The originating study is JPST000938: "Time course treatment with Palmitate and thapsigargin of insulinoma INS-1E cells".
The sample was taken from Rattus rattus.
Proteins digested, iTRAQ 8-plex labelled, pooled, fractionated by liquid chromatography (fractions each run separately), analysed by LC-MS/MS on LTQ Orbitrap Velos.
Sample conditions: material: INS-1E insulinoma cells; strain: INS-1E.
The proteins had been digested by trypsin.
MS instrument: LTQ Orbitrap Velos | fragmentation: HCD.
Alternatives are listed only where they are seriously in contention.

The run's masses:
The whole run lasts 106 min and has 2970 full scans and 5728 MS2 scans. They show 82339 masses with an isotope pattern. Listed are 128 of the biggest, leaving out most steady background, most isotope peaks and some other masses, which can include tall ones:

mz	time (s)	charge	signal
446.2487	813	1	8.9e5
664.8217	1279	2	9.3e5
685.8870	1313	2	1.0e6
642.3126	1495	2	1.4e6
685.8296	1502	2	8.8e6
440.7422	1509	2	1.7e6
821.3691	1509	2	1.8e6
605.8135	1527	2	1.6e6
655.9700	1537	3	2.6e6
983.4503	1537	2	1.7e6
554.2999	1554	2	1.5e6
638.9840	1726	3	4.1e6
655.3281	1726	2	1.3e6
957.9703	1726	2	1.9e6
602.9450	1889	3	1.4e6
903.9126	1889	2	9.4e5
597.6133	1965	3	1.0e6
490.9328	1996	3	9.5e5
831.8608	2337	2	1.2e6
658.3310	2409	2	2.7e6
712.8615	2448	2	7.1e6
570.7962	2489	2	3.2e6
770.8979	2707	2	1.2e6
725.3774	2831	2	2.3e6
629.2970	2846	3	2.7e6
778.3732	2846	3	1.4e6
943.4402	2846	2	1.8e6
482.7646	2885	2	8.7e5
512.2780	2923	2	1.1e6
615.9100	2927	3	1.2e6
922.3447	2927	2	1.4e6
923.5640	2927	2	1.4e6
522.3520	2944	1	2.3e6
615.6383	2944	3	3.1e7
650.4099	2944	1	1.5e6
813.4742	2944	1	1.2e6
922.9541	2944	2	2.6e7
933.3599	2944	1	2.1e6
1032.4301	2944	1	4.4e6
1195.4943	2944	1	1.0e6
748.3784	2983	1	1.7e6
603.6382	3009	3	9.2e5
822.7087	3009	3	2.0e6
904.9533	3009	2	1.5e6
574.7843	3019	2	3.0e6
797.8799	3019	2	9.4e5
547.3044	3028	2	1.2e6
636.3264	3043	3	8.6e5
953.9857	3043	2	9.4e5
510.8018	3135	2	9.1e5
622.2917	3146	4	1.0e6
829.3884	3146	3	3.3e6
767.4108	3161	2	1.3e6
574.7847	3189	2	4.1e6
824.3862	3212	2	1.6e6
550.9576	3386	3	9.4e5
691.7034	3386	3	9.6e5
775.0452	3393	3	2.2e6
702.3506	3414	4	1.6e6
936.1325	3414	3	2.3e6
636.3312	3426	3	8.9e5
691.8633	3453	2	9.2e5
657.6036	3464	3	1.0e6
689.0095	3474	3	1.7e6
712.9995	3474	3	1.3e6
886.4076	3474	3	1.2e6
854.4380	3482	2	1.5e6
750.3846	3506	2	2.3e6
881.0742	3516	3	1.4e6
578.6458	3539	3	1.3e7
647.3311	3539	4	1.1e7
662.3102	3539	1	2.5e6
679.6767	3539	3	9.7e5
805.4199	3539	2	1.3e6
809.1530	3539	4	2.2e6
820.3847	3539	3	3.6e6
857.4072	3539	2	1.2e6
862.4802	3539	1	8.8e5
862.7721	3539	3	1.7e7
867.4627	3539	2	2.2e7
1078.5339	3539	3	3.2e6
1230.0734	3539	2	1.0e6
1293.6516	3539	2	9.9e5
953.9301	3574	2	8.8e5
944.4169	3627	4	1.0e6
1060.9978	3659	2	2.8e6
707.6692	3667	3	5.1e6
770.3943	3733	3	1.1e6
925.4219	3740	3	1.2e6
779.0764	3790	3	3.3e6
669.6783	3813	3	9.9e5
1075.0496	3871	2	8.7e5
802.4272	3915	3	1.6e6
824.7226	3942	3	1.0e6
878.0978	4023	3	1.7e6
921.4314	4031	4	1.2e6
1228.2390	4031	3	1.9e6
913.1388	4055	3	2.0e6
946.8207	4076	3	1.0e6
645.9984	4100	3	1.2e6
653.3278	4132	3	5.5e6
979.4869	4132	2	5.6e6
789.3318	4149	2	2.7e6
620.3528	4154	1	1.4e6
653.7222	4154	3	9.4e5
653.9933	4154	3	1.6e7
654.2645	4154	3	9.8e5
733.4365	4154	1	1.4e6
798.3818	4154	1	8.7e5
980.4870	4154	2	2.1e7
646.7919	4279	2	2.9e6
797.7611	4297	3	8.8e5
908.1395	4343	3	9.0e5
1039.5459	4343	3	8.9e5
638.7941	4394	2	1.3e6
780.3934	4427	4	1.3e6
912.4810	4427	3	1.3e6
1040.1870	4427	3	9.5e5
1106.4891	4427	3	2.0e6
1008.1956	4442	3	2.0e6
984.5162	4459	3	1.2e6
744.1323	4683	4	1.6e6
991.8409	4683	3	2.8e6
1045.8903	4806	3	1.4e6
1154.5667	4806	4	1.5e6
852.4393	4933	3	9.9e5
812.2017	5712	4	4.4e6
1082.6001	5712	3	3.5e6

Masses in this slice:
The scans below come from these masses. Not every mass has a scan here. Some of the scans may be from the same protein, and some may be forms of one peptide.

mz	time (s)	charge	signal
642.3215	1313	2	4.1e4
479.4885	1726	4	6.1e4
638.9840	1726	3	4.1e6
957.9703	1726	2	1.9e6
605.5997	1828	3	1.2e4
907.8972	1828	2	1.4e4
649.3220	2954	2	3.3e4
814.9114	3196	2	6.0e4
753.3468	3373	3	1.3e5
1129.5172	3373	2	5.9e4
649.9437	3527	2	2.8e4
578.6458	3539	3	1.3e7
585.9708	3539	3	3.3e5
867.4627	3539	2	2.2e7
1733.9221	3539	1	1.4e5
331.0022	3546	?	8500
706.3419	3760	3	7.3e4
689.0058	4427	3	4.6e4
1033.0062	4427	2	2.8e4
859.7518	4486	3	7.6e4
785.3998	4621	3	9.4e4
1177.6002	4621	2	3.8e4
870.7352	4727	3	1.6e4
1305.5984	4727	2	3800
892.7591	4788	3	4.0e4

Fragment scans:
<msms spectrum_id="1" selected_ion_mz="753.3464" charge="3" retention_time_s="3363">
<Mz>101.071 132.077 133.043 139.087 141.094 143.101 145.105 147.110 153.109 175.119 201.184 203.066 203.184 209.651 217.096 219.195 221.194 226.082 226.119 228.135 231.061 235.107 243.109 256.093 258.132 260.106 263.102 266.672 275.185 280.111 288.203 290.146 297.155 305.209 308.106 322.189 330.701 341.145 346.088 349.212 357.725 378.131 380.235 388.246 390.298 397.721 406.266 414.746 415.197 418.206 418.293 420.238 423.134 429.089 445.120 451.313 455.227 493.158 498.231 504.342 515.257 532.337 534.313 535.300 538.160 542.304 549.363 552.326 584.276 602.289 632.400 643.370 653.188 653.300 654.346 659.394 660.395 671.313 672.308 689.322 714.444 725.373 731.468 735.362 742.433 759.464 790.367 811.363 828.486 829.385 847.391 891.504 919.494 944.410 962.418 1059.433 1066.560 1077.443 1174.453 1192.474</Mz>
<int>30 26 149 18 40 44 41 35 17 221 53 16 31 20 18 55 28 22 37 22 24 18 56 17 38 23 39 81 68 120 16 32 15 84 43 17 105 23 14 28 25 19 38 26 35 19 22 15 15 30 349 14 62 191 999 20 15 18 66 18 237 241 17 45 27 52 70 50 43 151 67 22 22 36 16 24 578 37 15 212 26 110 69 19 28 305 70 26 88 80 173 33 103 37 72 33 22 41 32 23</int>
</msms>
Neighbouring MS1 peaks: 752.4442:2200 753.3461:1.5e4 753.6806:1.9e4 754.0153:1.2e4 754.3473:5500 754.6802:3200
Explained peaks: immonium Q = 101.071, immonium C(cam) = 133.043, y1+ = 175.119, int(DD-CO) = 203.066, int(PQ) = 226.119, int(QV) = 228.135, int(DD) = 231.061, int(FD-CO) = 235.107, int(NQ) = 243.109, y4++ = 258.132, int(VC(cam)) = 260.106, int(FD) = 263.102, int(C(cam)F-CO) = 280.111, y2+ = 290.146, intact tag = 305.209, int(C(cam)F) = 308.106, int(PQD) = 341.145, int(DDD) = 346.088, int(FDD) = 378.131, a1+ = 390.298, y8-H2O++ = 415.197, y3+ = 418.206, b1+ = 418.293, int(C(cam)FD) = 423.134, int(FDDD) = 493.158, y4-NH3+ = 498.231, a2+ = 504.342, y4+ = 515.257, b2+ = 532.337, int(C(cam)FDD) = 538.160, y5-H2O+ = 584.276, y5+ = 602.289, a3+ = 632.400, b3-NH3+ = 643.370, b3+ = 660.395, y6-H2O+ = 671.313, y6-H2O+ M+1 = 672.308, y6+ = 689.322, a4+ = 731.468, b4-NH3+ = 742.433, b4+ = 759.464, y7+ = 790.367, y8-H2O+ = 829.385, y8+ = 847.391, a5+ = 891.504, b5+ = 919.494, y9-H2O+ = 944.410, y9+ = 962.418, y10-H2O+ = 1059.433, b6+ = 1066.560, y10+ = 1077.443, y11-H2O+ = 1174.453, y11+ = 1192.474
Shortlist: {"(itraq8)-LNQVC(cam)FDDDGTSSPQDR": 0.99}
Source protein: Nuclear pore complex protein Nup93 (Nup93, Q66HC5, Rattus norvegicus)

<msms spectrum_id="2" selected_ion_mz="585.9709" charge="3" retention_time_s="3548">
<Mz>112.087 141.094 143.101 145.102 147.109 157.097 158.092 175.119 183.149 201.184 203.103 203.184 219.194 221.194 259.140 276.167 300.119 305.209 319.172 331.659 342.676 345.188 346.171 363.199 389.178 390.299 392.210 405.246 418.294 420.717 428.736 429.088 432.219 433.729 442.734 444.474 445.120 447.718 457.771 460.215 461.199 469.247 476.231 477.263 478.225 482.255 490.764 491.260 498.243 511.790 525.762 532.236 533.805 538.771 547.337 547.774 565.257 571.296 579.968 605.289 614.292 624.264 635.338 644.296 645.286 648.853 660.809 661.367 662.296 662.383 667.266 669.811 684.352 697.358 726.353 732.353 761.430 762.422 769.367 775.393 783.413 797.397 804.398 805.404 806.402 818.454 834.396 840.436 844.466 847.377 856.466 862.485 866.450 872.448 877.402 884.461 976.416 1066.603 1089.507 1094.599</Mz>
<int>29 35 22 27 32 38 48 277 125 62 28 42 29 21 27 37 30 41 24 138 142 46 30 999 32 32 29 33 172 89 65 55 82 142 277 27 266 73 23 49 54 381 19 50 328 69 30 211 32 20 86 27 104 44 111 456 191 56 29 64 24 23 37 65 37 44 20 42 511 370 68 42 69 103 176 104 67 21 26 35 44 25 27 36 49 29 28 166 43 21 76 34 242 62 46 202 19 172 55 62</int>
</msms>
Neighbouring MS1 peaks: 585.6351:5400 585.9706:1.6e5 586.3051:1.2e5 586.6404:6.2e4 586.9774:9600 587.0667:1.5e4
Explained peaks: nothing assigned
Shortlist: no peptide assigned

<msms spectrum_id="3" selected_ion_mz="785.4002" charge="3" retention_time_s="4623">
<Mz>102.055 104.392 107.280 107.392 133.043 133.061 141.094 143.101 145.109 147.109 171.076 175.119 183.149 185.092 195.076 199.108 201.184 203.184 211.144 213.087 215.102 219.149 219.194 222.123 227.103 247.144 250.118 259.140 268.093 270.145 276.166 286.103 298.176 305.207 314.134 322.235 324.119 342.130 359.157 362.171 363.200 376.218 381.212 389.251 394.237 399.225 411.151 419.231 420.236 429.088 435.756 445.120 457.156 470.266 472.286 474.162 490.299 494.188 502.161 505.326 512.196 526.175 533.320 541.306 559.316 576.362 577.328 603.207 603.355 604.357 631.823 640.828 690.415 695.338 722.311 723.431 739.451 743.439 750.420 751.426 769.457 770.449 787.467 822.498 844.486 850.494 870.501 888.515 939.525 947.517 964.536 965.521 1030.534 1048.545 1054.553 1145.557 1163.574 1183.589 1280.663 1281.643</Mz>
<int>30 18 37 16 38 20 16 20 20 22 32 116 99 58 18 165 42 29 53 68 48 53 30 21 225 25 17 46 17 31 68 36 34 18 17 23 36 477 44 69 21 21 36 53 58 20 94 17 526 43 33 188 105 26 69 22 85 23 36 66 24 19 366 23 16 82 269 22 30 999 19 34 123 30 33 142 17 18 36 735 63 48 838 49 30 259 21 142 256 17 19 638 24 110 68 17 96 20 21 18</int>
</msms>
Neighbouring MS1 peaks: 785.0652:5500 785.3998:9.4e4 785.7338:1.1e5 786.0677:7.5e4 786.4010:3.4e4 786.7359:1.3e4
Explained peaks: immonium E = 102.055, immonium C(cam) = 133.043, y1+ = 175.119, int(PL-CO) = 183.149, int(DP-CO) = 185.092, int(TP) = 199.108, int(PL) = 211.144, int(DP) = 213.087, int(VD) = 215.102, int(FV-CO) = 219.149, int(PE) = 227.103, int(FV) = 247.144, y2-NH3+ = 259.140, y2+ = 276.166, int(PLS) = 298.176, intact tag = 305.207, int(DPE-H2O) = 324.119, int(DPE) = 342.130, int(FVD) = 362.171, y3+ = 389.251, y7++ = 394.237, int(TPLS) = 399.225, b1+ = 420.236, y8-H2O++ = 435.756, int(DPED) = 457.156, y4-H2O+ = 472.286, int(DC(cam)TP) = 474.162, y4+ = 490.299, int(PEDC(cam)) = 502.161, a2+ = 505.326, b2+ = 533.320, y5-H2O+ = 559.316, a3+ = 576.362, y5+ = 577.328, int(PEDC(cam)T) = 603.207, b3+ = 604.357, y6+ = 690.415, y12++ = 695.338, a4+ = 723.431, b4+ = 751.426, y7-H2O+ = 769.457, y7-H2O+ M+1 = 770.449, y7+ = 787.467, a5+ = 822.498, b5+ = 850.494, y8-H2O+ = 870.501, y8+ = 888.515, b6-H2O+ = 947.517, b6+ = 965.521, y9-H2O+ = 1030.534, y9+ = 1048.545, y10-H2O+ = 1145.557, y10+ = 1163.574
Shortlist: {"(itraq8)-DLAFVDPEDC(cam)TPLSTITR": 0.99}
Source protein: Metal transporter (Cnnm3, D4ACK7, Rattus norvegicus)

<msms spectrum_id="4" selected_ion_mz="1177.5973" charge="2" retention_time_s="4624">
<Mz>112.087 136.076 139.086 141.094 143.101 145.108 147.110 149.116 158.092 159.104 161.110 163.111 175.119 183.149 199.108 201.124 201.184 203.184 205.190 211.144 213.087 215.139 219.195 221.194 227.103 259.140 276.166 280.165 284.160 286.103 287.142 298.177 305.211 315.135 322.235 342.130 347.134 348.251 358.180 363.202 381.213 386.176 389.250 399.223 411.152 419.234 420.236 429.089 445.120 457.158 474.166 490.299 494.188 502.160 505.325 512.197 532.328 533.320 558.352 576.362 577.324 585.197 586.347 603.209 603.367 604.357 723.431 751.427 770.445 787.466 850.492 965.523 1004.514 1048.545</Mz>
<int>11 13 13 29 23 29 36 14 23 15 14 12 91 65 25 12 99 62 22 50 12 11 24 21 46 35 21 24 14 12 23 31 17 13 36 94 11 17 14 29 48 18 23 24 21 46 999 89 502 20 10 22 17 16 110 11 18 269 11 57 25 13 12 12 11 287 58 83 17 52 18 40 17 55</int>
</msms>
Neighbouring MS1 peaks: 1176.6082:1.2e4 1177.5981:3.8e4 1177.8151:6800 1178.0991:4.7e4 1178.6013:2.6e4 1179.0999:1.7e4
The same neutral mass as scan 3, at another charge and at about the same time. Recurring here: that scan's b6+, y1+, y2+, y3+, y4+, y5+, y7+ and y9+.
Explained peaks: immonium R-NH3 = 112.087, y1-NH3+ = 158.092, y1+ = 175.119, int(PL-CO) = 183.149, int(TP) = 199.108, int(LS) = 201.124, int(PL) = 211.144, int(DP) = 213.087, int(TI) = 215.139, int(PE) = 227.103, y2-NH3+ = 259.140, y2+ = 276.166, int(PLS-H2O) = 280.165, int(PLS) = 298.177, intact tag = 305.211, int(DPE) = 342.130, y3+ = 389.250, int(TPLS) = 399.223, b1+ = 420.236, int(DPED) = 457.158, int(DC(cam)TP) = 474.166, y4+ = 490.299, int(PEDC(cam)) = 502.160, a2+ = 505.325, b2+ = 533.320, a3+ = 576.362, y5+ = 577.324, b3-H2O+ = 586.347, int(PEDC(cam)T) = 603.209, b3+ = 604.357, a4+ = 723.431, b4+ = 751.427, y7-NH3+ = 770.445, y7+ = 787.466, b5+ = 850.492, b6+ = 965.523, y9+ = 1048.545
Shortlist: {"(itraq8)-DLAFVDPEDC(cam)TPLSTITR": 0.99}
Source protein: Metal transporter (Cnnm3, D4ACK7, Rattus norvegicus)

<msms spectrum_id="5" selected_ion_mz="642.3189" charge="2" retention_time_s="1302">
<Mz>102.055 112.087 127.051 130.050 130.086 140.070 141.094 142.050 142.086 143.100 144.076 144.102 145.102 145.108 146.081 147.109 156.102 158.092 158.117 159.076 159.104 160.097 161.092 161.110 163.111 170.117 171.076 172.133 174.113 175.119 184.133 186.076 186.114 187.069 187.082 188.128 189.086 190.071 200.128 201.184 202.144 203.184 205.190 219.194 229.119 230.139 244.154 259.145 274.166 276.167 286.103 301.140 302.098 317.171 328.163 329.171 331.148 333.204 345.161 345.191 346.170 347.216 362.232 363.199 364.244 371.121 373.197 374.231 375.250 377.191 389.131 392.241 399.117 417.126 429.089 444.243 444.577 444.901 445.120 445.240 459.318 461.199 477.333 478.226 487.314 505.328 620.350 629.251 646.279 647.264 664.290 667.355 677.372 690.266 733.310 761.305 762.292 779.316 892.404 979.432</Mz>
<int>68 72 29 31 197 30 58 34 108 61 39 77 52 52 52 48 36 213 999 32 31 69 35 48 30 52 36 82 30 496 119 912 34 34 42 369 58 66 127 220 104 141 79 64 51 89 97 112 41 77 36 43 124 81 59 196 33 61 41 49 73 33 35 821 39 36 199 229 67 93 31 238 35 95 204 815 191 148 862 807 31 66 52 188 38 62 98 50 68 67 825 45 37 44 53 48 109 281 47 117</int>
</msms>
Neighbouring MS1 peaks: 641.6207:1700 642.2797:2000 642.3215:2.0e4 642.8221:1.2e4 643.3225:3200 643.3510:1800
Explained peaks: immonium E = 102.055, immonium R-NH3 = 112.087, y1-NH3+ = 158.092, y1+ = 175.119, y2+ = 276.167, int(N(deam)GE) = 302.098, y3-H2O+ = 345.191, y3-NH3+ = 346.170, y3+ = 363.199, int(GEDS) = 389.131, b1+ = 392.241, int(N(deam)GED) = 417.126, y4-NH3+ = 461.199, a2+ = 477.333, y4+ = 478.226, b2-H2O+ = 487.314, b2+ = 505.328, b3+ = 620.350, y6-H2O+ = 646.279, y6-NH3+ = 647.264, y6+ = 664.290, b4+ = 677.372, y7-H2O+ = 761.305, y7-NH3+ = 762.292, y7+ = 779.316, y8+ = 892.404
Shortlist: {"(itraq8)-SLN(deam)GEDSTR": 0.99}
Source protein: Ring finger protein 115 (Rnf115, D3ZB96, Rattus norvegicus)

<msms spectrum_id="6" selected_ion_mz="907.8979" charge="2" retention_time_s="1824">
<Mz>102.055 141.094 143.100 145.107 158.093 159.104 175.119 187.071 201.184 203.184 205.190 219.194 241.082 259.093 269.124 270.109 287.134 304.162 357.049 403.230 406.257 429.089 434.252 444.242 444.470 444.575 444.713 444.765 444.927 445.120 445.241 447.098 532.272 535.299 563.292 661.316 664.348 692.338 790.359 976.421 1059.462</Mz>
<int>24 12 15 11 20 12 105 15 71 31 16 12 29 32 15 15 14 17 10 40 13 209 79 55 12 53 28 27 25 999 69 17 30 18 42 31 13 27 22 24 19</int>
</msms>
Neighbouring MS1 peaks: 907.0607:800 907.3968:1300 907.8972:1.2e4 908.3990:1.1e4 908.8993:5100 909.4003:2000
Explained peaks: immonium E = 102.055, y1-NH3+ = 158.093, y1+ = 175.119, y2-NH3+ = 287.134, y2+ = 304.162, y3+ = 403.230, a1+ = 406.257, b1+ = 434.252, y4+ = 532.272, a2+ = 535.299, b2+ = 563.292, y5+ = 661.316, a3+ = 664.348, b3+ = 692.338, y6+ = 790.359, y8+ = 976.421, y9-CH4SO+ = 1059.462
Shortlist: {"(itraq8)-EEEM(ox)GEEEEVER": 0.99}
Source protein: Chromodomain-helicase-DNA-binding protein 4 (Chd4, E9PU01, Rattus norvegicus)

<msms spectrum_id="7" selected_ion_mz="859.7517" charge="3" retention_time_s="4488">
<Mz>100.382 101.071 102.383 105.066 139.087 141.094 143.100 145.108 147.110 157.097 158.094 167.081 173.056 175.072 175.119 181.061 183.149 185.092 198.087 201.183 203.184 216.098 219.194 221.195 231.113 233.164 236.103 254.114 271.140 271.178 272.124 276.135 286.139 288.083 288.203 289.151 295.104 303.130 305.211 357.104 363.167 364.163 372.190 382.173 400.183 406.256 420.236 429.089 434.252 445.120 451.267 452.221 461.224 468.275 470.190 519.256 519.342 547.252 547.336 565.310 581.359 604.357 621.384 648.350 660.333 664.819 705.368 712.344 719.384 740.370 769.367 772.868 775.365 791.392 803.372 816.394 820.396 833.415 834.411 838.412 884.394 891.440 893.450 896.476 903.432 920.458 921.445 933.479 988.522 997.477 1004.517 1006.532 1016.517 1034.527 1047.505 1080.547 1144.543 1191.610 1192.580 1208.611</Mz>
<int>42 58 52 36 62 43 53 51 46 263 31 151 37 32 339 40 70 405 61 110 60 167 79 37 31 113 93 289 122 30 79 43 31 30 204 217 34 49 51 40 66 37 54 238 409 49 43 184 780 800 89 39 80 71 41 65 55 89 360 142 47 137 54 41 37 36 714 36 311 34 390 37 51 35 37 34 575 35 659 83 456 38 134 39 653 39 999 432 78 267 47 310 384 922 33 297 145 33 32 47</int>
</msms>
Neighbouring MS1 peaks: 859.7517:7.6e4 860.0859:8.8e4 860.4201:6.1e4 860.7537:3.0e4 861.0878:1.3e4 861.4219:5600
Explained peaks: immonium Q = 101.071, int(PS-CO) = 157.097, y1-NH3+ = 158.094, int(PS-H2O) = 167.081, int(GD) = 173.056, int(SS) = 175.072, y1+ = 175.119, int(PS) = 185.092, int(SQ-H2O) = 198.087, int(SQ) = 216.098, int(PSS-H2O) = 254.114, y2-NH3+ = 271.178, int(PSS) = 272.124, int(QF) = 276.135, int(LGD) = 286.139, int(GDD) = 288.083, y2+ = 288.203, int(SSQ) = 303.130, intact tag = 305.211, int(SQF) = 363.167, int(PSSQ) = 400.183, a1+ = 406.256, b1+ = 434.252, y3+ = 451.267, a2+ = 519.342, int(PSSQF) = 547.252, b2+ = 547.336, y4+ = 565.310, b3+ = 604.357, y5-CH4SO+ = 648.350, int(PSSQFL) = 660.333, y6-CH4SO+ = 705.368, y5+ = 712.344, b4+ = 719.384, y6+ = 769.367, b5-H2O+ = 816.394, y14-NH3++ = 820.396, b5+ = 834.411, precursor-CH4SO+++ = 838.412, y7+ = 884.394, a6+ = 893.450, b6-H2O+ = 903.432, b6+ = 921.445, y8-CH4SO+ = 933.479, y8+ = 997.477, a7+ = 1006.532, b7-H2O+ = 1016.517, b7+ = 1034.527, y9-CH4SO+ = 1080.547, y9+ = 1144.543, y10-CH4SO+ = 1208.611
Shortlist: {"(itraq8)-ELGDDSLPSSQFLDGM(ox)NYLR": 0.99}
Source protein: Ankyrin 2 (Ank2, F1M5N3, Rattus norvegicus)

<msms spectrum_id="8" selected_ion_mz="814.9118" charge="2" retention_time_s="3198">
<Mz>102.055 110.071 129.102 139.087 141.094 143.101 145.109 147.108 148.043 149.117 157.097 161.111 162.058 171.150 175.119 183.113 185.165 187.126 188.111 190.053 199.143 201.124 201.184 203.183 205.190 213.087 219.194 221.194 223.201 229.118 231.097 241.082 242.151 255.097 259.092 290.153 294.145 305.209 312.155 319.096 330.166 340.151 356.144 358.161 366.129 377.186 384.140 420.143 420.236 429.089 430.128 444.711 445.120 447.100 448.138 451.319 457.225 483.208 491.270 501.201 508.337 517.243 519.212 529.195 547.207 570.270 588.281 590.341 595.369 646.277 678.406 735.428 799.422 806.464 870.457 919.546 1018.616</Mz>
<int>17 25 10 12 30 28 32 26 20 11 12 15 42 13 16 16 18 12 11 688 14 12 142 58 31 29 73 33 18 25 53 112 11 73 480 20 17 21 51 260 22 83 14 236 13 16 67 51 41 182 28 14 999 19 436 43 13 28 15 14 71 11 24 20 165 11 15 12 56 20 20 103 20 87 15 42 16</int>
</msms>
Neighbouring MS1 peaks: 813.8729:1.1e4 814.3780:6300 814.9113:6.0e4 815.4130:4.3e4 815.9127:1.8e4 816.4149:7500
Explained peaks: immonium E = 102.055, a1+ = 162.058, b1+ = 190.053, int(IAG) = 242.151, b2-CH4SO+ = 255.097, intact tag = 305.209, b2+ = 319.096, int(EEV-H2O) = 340.151, int(EEV) = 358.161, b3-CH4SO+ = 384.140, a3+ = 420.143, b3-H2O+ = 430.128, b3+ = 448.138, y1+ = 451.319, int(EEVV) = 457.225, b4-CH4SO+ = 483.208, y2+ = 508.337, a4+ = 519.212, b4-H2O+ = 529.195, b4+ = 547.207, y3+ = 595.369, b5+ = 646.277, y4-CH4SO+ = 678.406, y5-CH4SO+ = 735.428, y5+ = 799.422, y6-CH4SO+ = 806.464, y6+ = 870.457, y7-CH4SO+ = 919.546, y8-CH4SO+ = 1018.616
Shortlist: {"(ac)-M(ox)EEVVIAGM(ox)SGK(itraq8)": 0.99}
Source protein: Fatty acid synthase (Fasn, P12785, Rattus norvegicus)

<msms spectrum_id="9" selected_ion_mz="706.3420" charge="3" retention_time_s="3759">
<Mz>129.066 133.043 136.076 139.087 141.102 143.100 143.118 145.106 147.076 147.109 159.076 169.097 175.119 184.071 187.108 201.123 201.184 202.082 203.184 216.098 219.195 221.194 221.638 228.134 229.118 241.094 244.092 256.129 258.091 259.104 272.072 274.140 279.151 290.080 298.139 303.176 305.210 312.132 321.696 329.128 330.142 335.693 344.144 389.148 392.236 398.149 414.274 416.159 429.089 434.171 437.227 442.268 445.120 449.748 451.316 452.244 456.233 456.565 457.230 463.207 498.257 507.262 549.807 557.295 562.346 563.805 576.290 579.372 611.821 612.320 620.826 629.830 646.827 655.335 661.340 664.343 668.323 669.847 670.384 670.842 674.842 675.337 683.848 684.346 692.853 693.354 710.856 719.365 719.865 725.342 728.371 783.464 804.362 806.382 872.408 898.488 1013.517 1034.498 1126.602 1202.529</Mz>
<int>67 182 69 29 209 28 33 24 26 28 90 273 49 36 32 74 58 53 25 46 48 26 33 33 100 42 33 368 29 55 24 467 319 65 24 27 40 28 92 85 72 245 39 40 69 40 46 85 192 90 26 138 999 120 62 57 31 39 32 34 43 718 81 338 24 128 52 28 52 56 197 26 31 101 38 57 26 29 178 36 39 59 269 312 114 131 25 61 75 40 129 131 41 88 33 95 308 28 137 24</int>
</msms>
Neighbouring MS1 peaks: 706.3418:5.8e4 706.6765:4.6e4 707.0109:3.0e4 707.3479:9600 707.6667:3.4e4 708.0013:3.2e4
Explained peaks: int(GA) = 129.066, immonium C(cam) = 133.043, int(PA-CO) = 141.102, y2-H2O+ = 159.076, int(PA) = 169.097, int(NS-H2O) = 184.071, int(DI-CO) = 201.123, int(NS) = 202.082, int(SGA) = 216.098, b1++ = 221.638, int(IN) = 228.134, int(DI) = 229.118, int(NSG-H2O) = 241.094, y3-H2O+ = 256.129, int(C(cam)P) = 258.091, int(NSG) = 259.104, int(EC(cam)-H2O) = 272.072, y3+ = 274.140, b2++ = 279.151, int(EC(cam)) = 290.080, intact tag = 305.210, int(C(cam)PA) = 329.128, int(NSGA) = 330.142, b3++ = 335.693, int(IDD) = 344.144, int(VEC(cam)) = 389.148, b4++ = 392.236, a1+ = 414.274, y4-H2O+ = 416.159, y4+ = 434.171, b1+ = 442.268, b5++ = 449.748, int(DIID) = 457.230, b6-H2O++ = 498.257, b6++ = 507.262, b2+ = 557.295, b7++ = 563.805, b8-H2O++ = 611.821, b8-H2O++ M+1 = 612.320, b8++ = 620.826, b9-H2O++ = 655.335, b9++ = 664.343, b3+ = 670.384, b10-H2O++ = 683.848, b10-NH3++ = 684.346, b10++ = 692.853, b10++ M+1 = 693.354, b11-H2O++ = 719.365, b11-NH3++ = 719.865, b11++ = 728.371, b4+ = 783.464, b5+ = 898.488, b6+ = 1013.517, b7+ = 1126.602
Shortlist: {"(itraq8)-HDIIDDINSGAVEC(cam)PAS": 0.99}
Source protein: Large ribosomal subunit protein uL11 (Rpl12, P23358, Rattus norvegicus)

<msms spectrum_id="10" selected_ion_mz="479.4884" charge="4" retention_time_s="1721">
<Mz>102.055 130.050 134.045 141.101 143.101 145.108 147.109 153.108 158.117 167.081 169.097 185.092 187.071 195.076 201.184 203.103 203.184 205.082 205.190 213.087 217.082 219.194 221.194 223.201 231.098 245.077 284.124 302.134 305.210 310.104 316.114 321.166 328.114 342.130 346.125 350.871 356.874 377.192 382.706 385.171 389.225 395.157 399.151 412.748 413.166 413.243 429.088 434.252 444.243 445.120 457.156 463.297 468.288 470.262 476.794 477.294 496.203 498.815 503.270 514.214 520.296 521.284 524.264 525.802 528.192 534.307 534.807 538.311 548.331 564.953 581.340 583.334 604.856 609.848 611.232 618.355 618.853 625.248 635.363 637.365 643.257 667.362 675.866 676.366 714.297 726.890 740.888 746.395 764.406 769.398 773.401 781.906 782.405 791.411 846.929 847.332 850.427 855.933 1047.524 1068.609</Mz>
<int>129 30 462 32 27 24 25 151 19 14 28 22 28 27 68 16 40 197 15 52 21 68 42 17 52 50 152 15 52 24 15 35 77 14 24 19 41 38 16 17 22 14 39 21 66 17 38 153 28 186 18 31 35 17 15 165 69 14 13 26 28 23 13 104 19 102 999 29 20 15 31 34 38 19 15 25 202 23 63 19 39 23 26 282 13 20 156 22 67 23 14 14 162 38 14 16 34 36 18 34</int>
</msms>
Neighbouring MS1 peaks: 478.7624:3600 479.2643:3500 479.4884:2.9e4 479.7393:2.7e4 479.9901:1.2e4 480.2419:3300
Explained peaks: immonium E = 102.055, y1+ = 134.045, int(PA-CO) = 141.101, int(PA) = 169.097, int(DP-CO) = 185.092, y2-H2O+ = 187.071, int(ET-CO) = 203.103, y2+ = 205.082, int(DP) = 213.087, int(DE-CO) = 217.082, int(ET) = 231.098, int(DE) = 245.077, int(DPA) = 284.124, int(TEA) = 302.134, intact tag = 305.210, y3-H2O+ = 316.114, int(DET-H2O) = 328.114, int(DET) = 346.125, int(DPAD) = 399.151, int(PADE) = 413.166, b1+ = 434.252, b3-H2O++ = 468.288, b3++ = 477.294, b2-H2O+ = 503.270, int(PADET) = 514.214, b2+ = 521.284, b4-H2O++ = 525.802, b4++ = 534.807, int(K(itraq8)D) = 548.331, b5++ = 583.334, b6-H2O++ = 609.848, b6++ = 618.853, int(SK(itraq8)D) = 635.363, int(PADETE) = 643.257, b7-H2O++ = 667.362, b7++ = 676.366, b8++ = 740.888, b9-H2O++ = 782.405, b9++ = 791.411, b10-H2O++ = 846.929, y8+ = 847.332, b10++ = 855.933, b4+ = 1068.609
Shortlist: {"(itraq8)-ESK(itraq8)DPADETEAD": 0.99}
Source protein: Stathmin (Stmn1, P13668, Rattus norvegicus)

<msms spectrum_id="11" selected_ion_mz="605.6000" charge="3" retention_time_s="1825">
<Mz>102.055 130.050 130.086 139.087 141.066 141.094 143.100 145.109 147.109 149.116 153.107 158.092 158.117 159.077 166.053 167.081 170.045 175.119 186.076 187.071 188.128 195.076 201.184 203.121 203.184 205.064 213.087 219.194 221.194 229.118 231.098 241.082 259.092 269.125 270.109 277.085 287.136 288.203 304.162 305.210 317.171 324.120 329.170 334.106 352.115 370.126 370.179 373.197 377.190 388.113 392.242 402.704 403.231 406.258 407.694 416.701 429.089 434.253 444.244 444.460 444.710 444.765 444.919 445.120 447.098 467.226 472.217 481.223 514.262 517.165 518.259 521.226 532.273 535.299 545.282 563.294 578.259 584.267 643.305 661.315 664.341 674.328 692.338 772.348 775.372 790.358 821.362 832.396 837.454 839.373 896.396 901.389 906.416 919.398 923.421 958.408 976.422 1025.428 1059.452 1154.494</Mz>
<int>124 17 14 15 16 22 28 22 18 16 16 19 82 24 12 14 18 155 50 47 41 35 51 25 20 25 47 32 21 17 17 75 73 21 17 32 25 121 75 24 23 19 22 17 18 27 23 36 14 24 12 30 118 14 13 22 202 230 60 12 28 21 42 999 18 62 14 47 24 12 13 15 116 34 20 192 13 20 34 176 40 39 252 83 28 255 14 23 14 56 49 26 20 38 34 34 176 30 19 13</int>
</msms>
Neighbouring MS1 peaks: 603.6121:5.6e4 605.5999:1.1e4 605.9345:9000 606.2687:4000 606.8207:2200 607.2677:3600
Same neutral mass as scan 6, in a different charge state and at about the same time. Recurring here: that scan's b3+, y1+, y2+, y3+, y4+, y5+, y6+ and y8+.
Explained peaks: immonium E = 102.055, y1-NH3+ = 158.092, int(GE-CO) = 159.077, y1+ = 175.119, int(GE) = 187.071, int(M(ox)G) = 205.064, int(EV) = 229.118, int(EE-CO) = 231.098, int(EE-H2O) = 241.082, int(EE) = 259.092, int(EM(ox)) = 277.085, y2-NH3+ = 287.136, y2+ = 304.162, intact tag = 305.210, int(EM(ox)G) = 334.106, y3+ = 403.231, a1+ = 406.258, b1+ = 434.253, y4-H2O+ = 514.262, y4+ = 532.273, a2+ = 535.299, b2-H2O+ = 545.282, b2+ = 563.294, precursor-CH4SO+++ = 584.267, y5-H2O+ = 643.305, y5+ = 661.315, a3+ = 664.341, b3-H2O+ = 674.328, b3+ = 692.338, y6-H2O+ = 772.348, b4-CH4SO+ = 775.372, y6+ = 790.358, b4-H2O+ = 821.362, b5-CH4SO+ = 832.396, b4+ = 839.373, b5+ = 896.396, y7-H2O+ = 901.389, y7+ = 919.398, y8-H2O+ = 958.408, y8+ = 976.422, y9-CH4SO+ = 1059.452
Shortlist: {"(itraq8)-EEEM(ox)GEEEEVER": 0.99}
Source protein: Chromodomain-helicase-DNA-binding protein 4 (Chd4, E9PU01, Rattus norvegicus)

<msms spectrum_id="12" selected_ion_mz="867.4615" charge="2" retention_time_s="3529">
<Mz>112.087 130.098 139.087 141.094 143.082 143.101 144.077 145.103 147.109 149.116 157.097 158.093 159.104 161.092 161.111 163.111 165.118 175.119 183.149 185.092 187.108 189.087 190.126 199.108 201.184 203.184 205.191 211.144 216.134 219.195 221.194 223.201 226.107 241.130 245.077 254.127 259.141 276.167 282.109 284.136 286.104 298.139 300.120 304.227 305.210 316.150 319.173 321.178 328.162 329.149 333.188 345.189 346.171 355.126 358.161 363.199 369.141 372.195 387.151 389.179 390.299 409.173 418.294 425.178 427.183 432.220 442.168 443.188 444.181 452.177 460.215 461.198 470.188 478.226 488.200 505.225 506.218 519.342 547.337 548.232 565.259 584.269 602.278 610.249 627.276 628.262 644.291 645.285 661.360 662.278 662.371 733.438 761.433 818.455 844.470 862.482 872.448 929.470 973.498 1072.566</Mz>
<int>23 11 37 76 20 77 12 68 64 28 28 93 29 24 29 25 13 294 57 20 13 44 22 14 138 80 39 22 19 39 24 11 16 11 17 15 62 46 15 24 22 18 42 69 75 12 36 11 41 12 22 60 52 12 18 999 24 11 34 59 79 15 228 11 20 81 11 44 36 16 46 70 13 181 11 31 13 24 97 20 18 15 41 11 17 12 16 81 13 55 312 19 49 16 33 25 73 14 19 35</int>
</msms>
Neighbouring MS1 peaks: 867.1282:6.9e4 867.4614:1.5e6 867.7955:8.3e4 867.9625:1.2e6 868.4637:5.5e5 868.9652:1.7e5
Explained peaks: immonium R-NH3 = 112.087, int(PS-CO) = 157.097, y1-NH3+ = 158.093, int(ST-CO) = 161.092, y1+ = 175.119, int(PI-CO) = 183.149, int(PS) = 185.092, int(ST) = 189.087, int(TP) = 199.108, int(PI) = 211.144, int(ED) = 245.077, y2-NH3+ = 259.141, y2+ = 276.167, int(PSD-H2O) = 282.109, int(DVT-H2O) = 298.139, int(PSD) = 300.120, intact tag = 305.210, int(DVT) = 316.150, y3-H2O+ = 345.189, y3-NH3+ = 346.171, y3+ = 363.199, int(PSDS) = 387.151, a1+ = 390.299, b1+ = 418.294, y4-H2O+ = 460.215, y4-NH3+ = 461.198, y4+ = 478.226, int(PSDST) = 488.200, a2+ = 519.342, b2+ = 547.337, y5-NH3+ = 548.232, y5+ = 565.259, y6-NH3+ = 645.285, b3+ = 662.371, a4+ = 733.438, b4+ = 761.433, b5-H2O+ = 844.470, b5+ = 862.482, y8+ = 872.448, y9+ = 973.498, y10+ = 1072.566
Shortlist: {"(itraq8)-IEDVTPIPSDSTR": 0.99}
Source protein: Small ribosomal subunit protein uS11 (Rps14, P13471, Rattus norvegicus)

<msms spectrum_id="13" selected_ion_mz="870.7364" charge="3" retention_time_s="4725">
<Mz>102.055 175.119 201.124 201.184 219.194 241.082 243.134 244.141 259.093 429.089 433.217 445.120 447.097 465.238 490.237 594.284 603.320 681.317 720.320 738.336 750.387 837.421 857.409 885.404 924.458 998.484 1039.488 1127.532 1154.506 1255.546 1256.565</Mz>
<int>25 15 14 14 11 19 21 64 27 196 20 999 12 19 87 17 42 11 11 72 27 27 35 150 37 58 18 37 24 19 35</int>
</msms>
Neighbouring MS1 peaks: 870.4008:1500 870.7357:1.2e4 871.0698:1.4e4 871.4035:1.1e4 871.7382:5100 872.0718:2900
Explained peaks: immonium E = 102.055, y1+ = 175.119, y2-H2O+ = 244.141, y5+ = 433.217, b1+ = 465.238, y6+ = 490.237, b2+ = 594.284, y7+ = 603.320, b3+ = 681.317, b4-H2O+ = 720.320, b4+ = 738.336, y8+ = 750.387, y9+ = 837.421, a5+ = 857.409, b5+ = 885.404, y10+ = 924.458, b6+ = 998.484, y11+ = 1039.488, b7+ = 1127.532, y12+ = 1154.506, y13+ = 1255.546, b8+ = 1256.565
Shortlist: {"(itraq8)-C(cam)ESGFIEEVTDDSSFLGGGGSR": 0.99}
Source protein: Ring finger protein 115 (Rnf115, D3ZB96, Rattus norvegicus)

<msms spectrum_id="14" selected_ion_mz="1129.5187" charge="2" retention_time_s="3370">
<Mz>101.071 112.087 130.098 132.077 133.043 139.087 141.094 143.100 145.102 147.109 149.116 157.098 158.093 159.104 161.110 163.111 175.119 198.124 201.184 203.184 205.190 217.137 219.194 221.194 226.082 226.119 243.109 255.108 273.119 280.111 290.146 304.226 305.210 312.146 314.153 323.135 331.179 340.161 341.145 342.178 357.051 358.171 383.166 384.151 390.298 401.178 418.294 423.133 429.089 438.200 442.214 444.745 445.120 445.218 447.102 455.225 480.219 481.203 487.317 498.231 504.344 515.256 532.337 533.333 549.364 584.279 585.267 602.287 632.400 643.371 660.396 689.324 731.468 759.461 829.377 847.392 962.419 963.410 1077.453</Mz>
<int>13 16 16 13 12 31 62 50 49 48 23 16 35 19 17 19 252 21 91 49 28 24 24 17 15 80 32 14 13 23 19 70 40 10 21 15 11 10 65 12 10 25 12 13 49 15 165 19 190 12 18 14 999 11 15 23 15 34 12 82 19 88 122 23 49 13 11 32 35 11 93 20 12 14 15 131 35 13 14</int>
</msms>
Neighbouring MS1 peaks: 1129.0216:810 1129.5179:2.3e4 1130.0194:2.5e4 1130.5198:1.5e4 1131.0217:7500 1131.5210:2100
The same neutral mass as scan 1, in a different charge state and at about the same time. The peaks in common include scan 1's y1+, y2+, y4+, y5+, y6+, y8+, y9+ and y10+.
Explained peaks: immonium Q = 101.071, immonium R-NH3 = 112.087, immonium C(cam) = 133.043, y1-NH3+ = 158.093, y1+ = 175.119, y2-NH3+ = 273.119, y2+ = 290.146, intact tag = 305.210, int(PQD) = 341.145, int(NQV) = 342.178, a1+ = 390.298, y3-NH3+ = 401.178, b1+ = 418.294, int(C(cam)FD) = 423.133, y4-NH3+ = 498.231, a2+ = 504.344, y4+ = 515.256, b2+ = 532.337, b2+ M+1 = 533.333, y5-H2O+ = 584.279, y5-NH3+ = 585.267, y5+ = 602.287, a3+ = 632.400, b3-NH3+ = 643.371, b3+ = 660.396, y6+ = 689.324, a4+ = 731.468, b4+ = 759.461, y8-H2O+ = 829.377, y8+ = 847.392, y9+ = 962.419, y9+ M+1 = 963.410, y10+ = 1077.453
Shortlist: {"(itraq8)-LNQVC(cam)FDDDGTSSPQDR": 0.99}
Source protein: Nuclear pore complex protein Nup93 (Nup93, Q66HC5, Rattus norvegicus)

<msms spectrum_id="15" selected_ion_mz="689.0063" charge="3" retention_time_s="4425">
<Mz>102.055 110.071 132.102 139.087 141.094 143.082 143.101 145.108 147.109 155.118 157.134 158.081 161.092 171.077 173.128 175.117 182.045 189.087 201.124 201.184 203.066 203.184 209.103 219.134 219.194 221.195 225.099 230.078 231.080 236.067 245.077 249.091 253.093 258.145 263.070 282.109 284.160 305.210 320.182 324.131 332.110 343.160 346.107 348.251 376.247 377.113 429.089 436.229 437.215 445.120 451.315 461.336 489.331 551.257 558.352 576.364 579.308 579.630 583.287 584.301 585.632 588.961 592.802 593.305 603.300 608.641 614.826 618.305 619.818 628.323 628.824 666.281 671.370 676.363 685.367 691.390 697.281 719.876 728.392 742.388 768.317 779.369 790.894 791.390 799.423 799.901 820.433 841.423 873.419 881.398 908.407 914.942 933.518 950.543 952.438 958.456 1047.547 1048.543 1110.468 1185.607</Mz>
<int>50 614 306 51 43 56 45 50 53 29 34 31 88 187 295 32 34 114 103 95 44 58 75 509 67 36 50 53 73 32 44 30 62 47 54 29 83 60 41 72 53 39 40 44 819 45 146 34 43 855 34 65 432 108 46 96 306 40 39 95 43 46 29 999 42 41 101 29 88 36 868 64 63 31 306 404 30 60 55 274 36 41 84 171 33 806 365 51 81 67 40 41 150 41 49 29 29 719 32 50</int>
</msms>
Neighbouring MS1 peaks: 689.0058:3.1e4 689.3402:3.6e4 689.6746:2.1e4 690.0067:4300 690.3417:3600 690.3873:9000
Explained peaks: immonium E = 102.055, immonium H = 110.071, y1+ = 132.102, int(TS-CO) = 161.092, int(TS-H2O) = 171.077, int(TS) = 189.087, y2-H2O+ = 201.124, int(SD) = 203.066, int(HA) = 209.103, y2+ = 219.134, int(DH-CO) = 225.099, int(ND) = 230.078, int(M(ox)T-H2O) = 231.080, int(DE) = 245.077, int(M(ox)T) = 249.091, int(DH) = 253.093, int(DM(ox)) = 263.070, intact tag = 305.210, y3+ = 320.182, int(DHA) = 324.131, int(SDE) = 332.110, int(LND) = 343.160, a1+ = 348.251, b1+ = 376.247, int(NDM(ox)) = 377.113, int(HALN) = 436.229, int(LDHA) = 437.215, a2+ = 461.336, b2+ = 489.331, b3-H2O+ = 558.352, b3+ = 576.364, b8-H2O++ = 584.301, b8++ = 593.305, b9-H2O++ = 619.818, b9++ = 628.824, b10-H2O++ = 676.363, b10++ = 685.367, b4+ = 691.390, b11++ = 742.388, b12-H2O++ = 790.894, b12++ = 799.901, b5+ = 820.433, b13++ = 873.419, b14-H2O++ = 914.942, b6+ = 933.518, b15-H2O++ = 958.456, b7+ = 1048.543, b8+ = 1185.607
Shortlist: {"(itraq8)-AISDELDHALNDM(ox)TSI": 0.99}
Source protein: RCG62531, isoform CRA_d (rCG_62531, A6J6J9, Rattus norvegicus)

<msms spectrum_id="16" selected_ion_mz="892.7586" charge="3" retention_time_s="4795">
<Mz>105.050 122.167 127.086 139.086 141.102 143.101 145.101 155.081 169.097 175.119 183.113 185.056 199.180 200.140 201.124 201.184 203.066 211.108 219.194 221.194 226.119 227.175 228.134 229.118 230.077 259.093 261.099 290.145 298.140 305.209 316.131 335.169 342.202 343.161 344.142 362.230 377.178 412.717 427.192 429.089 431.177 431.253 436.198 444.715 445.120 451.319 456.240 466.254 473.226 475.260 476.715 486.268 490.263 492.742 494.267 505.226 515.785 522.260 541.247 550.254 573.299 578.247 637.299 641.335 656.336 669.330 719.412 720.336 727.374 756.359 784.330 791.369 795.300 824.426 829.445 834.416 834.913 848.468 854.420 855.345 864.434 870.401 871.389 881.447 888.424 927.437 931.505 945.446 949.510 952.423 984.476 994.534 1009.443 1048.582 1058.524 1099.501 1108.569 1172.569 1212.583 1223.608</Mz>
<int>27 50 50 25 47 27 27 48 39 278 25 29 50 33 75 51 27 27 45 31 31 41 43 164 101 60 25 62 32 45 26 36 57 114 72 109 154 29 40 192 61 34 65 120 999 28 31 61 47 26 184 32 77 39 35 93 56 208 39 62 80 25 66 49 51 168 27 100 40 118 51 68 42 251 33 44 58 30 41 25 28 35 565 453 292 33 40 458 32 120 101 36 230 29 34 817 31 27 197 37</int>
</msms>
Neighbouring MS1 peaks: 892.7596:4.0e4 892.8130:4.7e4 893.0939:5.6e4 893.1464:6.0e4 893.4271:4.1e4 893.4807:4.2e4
Explained peaks: y1+ = 175.119, int(GPA) = 226.119, y2+ = 290.145, intact tag = 305.209, int(PAM(ox)) = 316.131, int(LDL) = 342.202, int(IDN) = 343.161, int(DLD) = 344.142, b1+ = 362.230, y3+ = 377.178, int(SDLD) = 431.177, y8-CH4SO++ = 444.715, int(LIDN) = 456.240, y9-CH4SO++ = 473.226, y8++ = 476.715, y4+ = 490.263, a2+ = 494.267, y9++ = 505.226, b2+ = 522.260, y5-CH4SO+ = 573.299, y5+ = 637.299, a3+ = 641.335, b3+ = 669.330, y6-CH4SO+ = 720.336, b4+ = 756.359, y6+ = 784.330, y7-CH4SO+ = 791.369, b5+ = 871.389, y8-CH4SO+ = 888.424, y9-CH4SO+ = 945.446, y8+ = 952.423, b6+ = 984.476, y9+ = 1009.443, y10-CH4SO+ = 1058.524, b7+ = 1099.501, y11-CH4SO+ = 1172.569, b8+ = 1212.583
Shortlist: {"(itraq8)-GC(cam)FSDLDLIDNLGPAM(ox)M(ox)LSDR": 0.99}
Source protein: Nuclear pore complex protein Nup85 (Nup85, Q4QQS8, Rattus norvegicus)

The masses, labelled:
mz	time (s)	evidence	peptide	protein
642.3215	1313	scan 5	(itraq8)-SLN(deam)GEDSTR	Rnf115
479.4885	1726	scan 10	(itraq8)-ESK(itraq8)DPADETEAD	Stmn1
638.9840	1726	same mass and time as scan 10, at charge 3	(itraq8)-ESK(itraq8)DPADETEAD	Stmn1
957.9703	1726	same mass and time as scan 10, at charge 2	(itraq8)-ESK(itraq8)DPADETEAD	Stmn1
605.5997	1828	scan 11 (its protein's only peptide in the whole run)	(itraq8)-EEEM(ox)GEEEEVER	Chd4 (rests on one peptide)
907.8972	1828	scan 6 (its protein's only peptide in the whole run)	(itraq8)-EEEM(ox)GEEEEVER	Chd4 (rests on one peptide)
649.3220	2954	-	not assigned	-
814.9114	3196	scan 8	(ac)-M(ox)EEVVIAGM(ox)SGK(itraq8)	Fasn
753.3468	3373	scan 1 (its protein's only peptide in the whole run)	(itraq8)-LNQVC(cam)FDDDGTSSPQDR	Nup93 (rests on one peptide)
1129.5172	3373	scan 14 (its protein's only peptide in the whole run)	(itraq8)-LNQVC(cam)FDDDGTSSPQDR	Nup93 (rests on one peptide)
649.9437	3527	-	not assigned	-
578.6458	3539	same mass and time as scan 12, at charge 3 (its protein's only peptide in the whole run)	(itraq8)-IEDVTPIPSDSTR	Rps14 (rests on one peptide)
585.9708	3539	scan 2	not assigned	-
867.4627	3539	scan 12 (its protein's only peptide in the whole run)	(itraq8)-IEDVTPIPSDSTR	Rps14 (rests on one peptide)
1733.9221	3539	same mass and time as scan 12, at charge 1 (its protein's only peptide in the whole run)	(itraq8)-IEDVTPIPSDSTR	Rps14 (rests on one peptide)
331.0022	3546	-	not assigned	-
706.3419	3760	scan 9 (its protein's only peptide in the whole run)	(itraq8)-HDIIDDINSGAVEC(cam)PAS	Rpl12 (rests on one peptide)
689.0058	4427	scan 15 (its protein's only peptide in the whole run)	(itraq8)-AISDELDHALNDM(ox)TSI	RCG62531, isoform CRA_d (A6J6J9) (rests on one peptide)
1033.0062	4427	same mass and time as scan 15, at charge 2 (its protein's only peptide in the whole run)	(itraq8)-AISDELDHALNDM(ox)TSI	RCG62531, isoform CRA_d (A6J6J9) (rests on one peptide)
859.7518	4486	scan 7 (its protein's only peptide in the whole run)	(itraq8)-ELGDDSLPSSQFLDGM(ox)NYLR	Ank2 (rests on one peptide)
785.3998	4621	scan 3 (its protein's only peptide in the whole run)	(itraq8)-DLAFVDPEDC(cam)TPLSTITR	Cnnm3 (rests on one peptide)
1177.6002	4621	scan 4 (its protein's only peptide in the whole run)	(itraq8)-DLAFVDPEDC(cam)TPLSTITR	Cnnm3 (rests on one peptide)
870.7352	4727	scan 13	(itraq8)-C(cam)ESGFIEEVTDDSSFLGGGGSR	Rnf115
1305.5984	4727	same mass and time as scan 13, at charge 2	(itraq8)-C(cam)ESGFIEEVTDDSSFLGGGGSR	Rnf115
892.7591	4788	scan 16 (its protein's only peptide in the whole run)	(itraq8)-GC(cam)FSDLDLIDNLGPAM(ox)M(ox)LSDR	Nup85 (rests on one peptide)

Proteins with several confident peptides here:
- Scans 5 and 13: 2 peptides of Ring finger protein 115 (Rnf115, D3ZB96, Rattus norvegicus). These scans cover residues 159-180 and 390-398 of its 423 residues.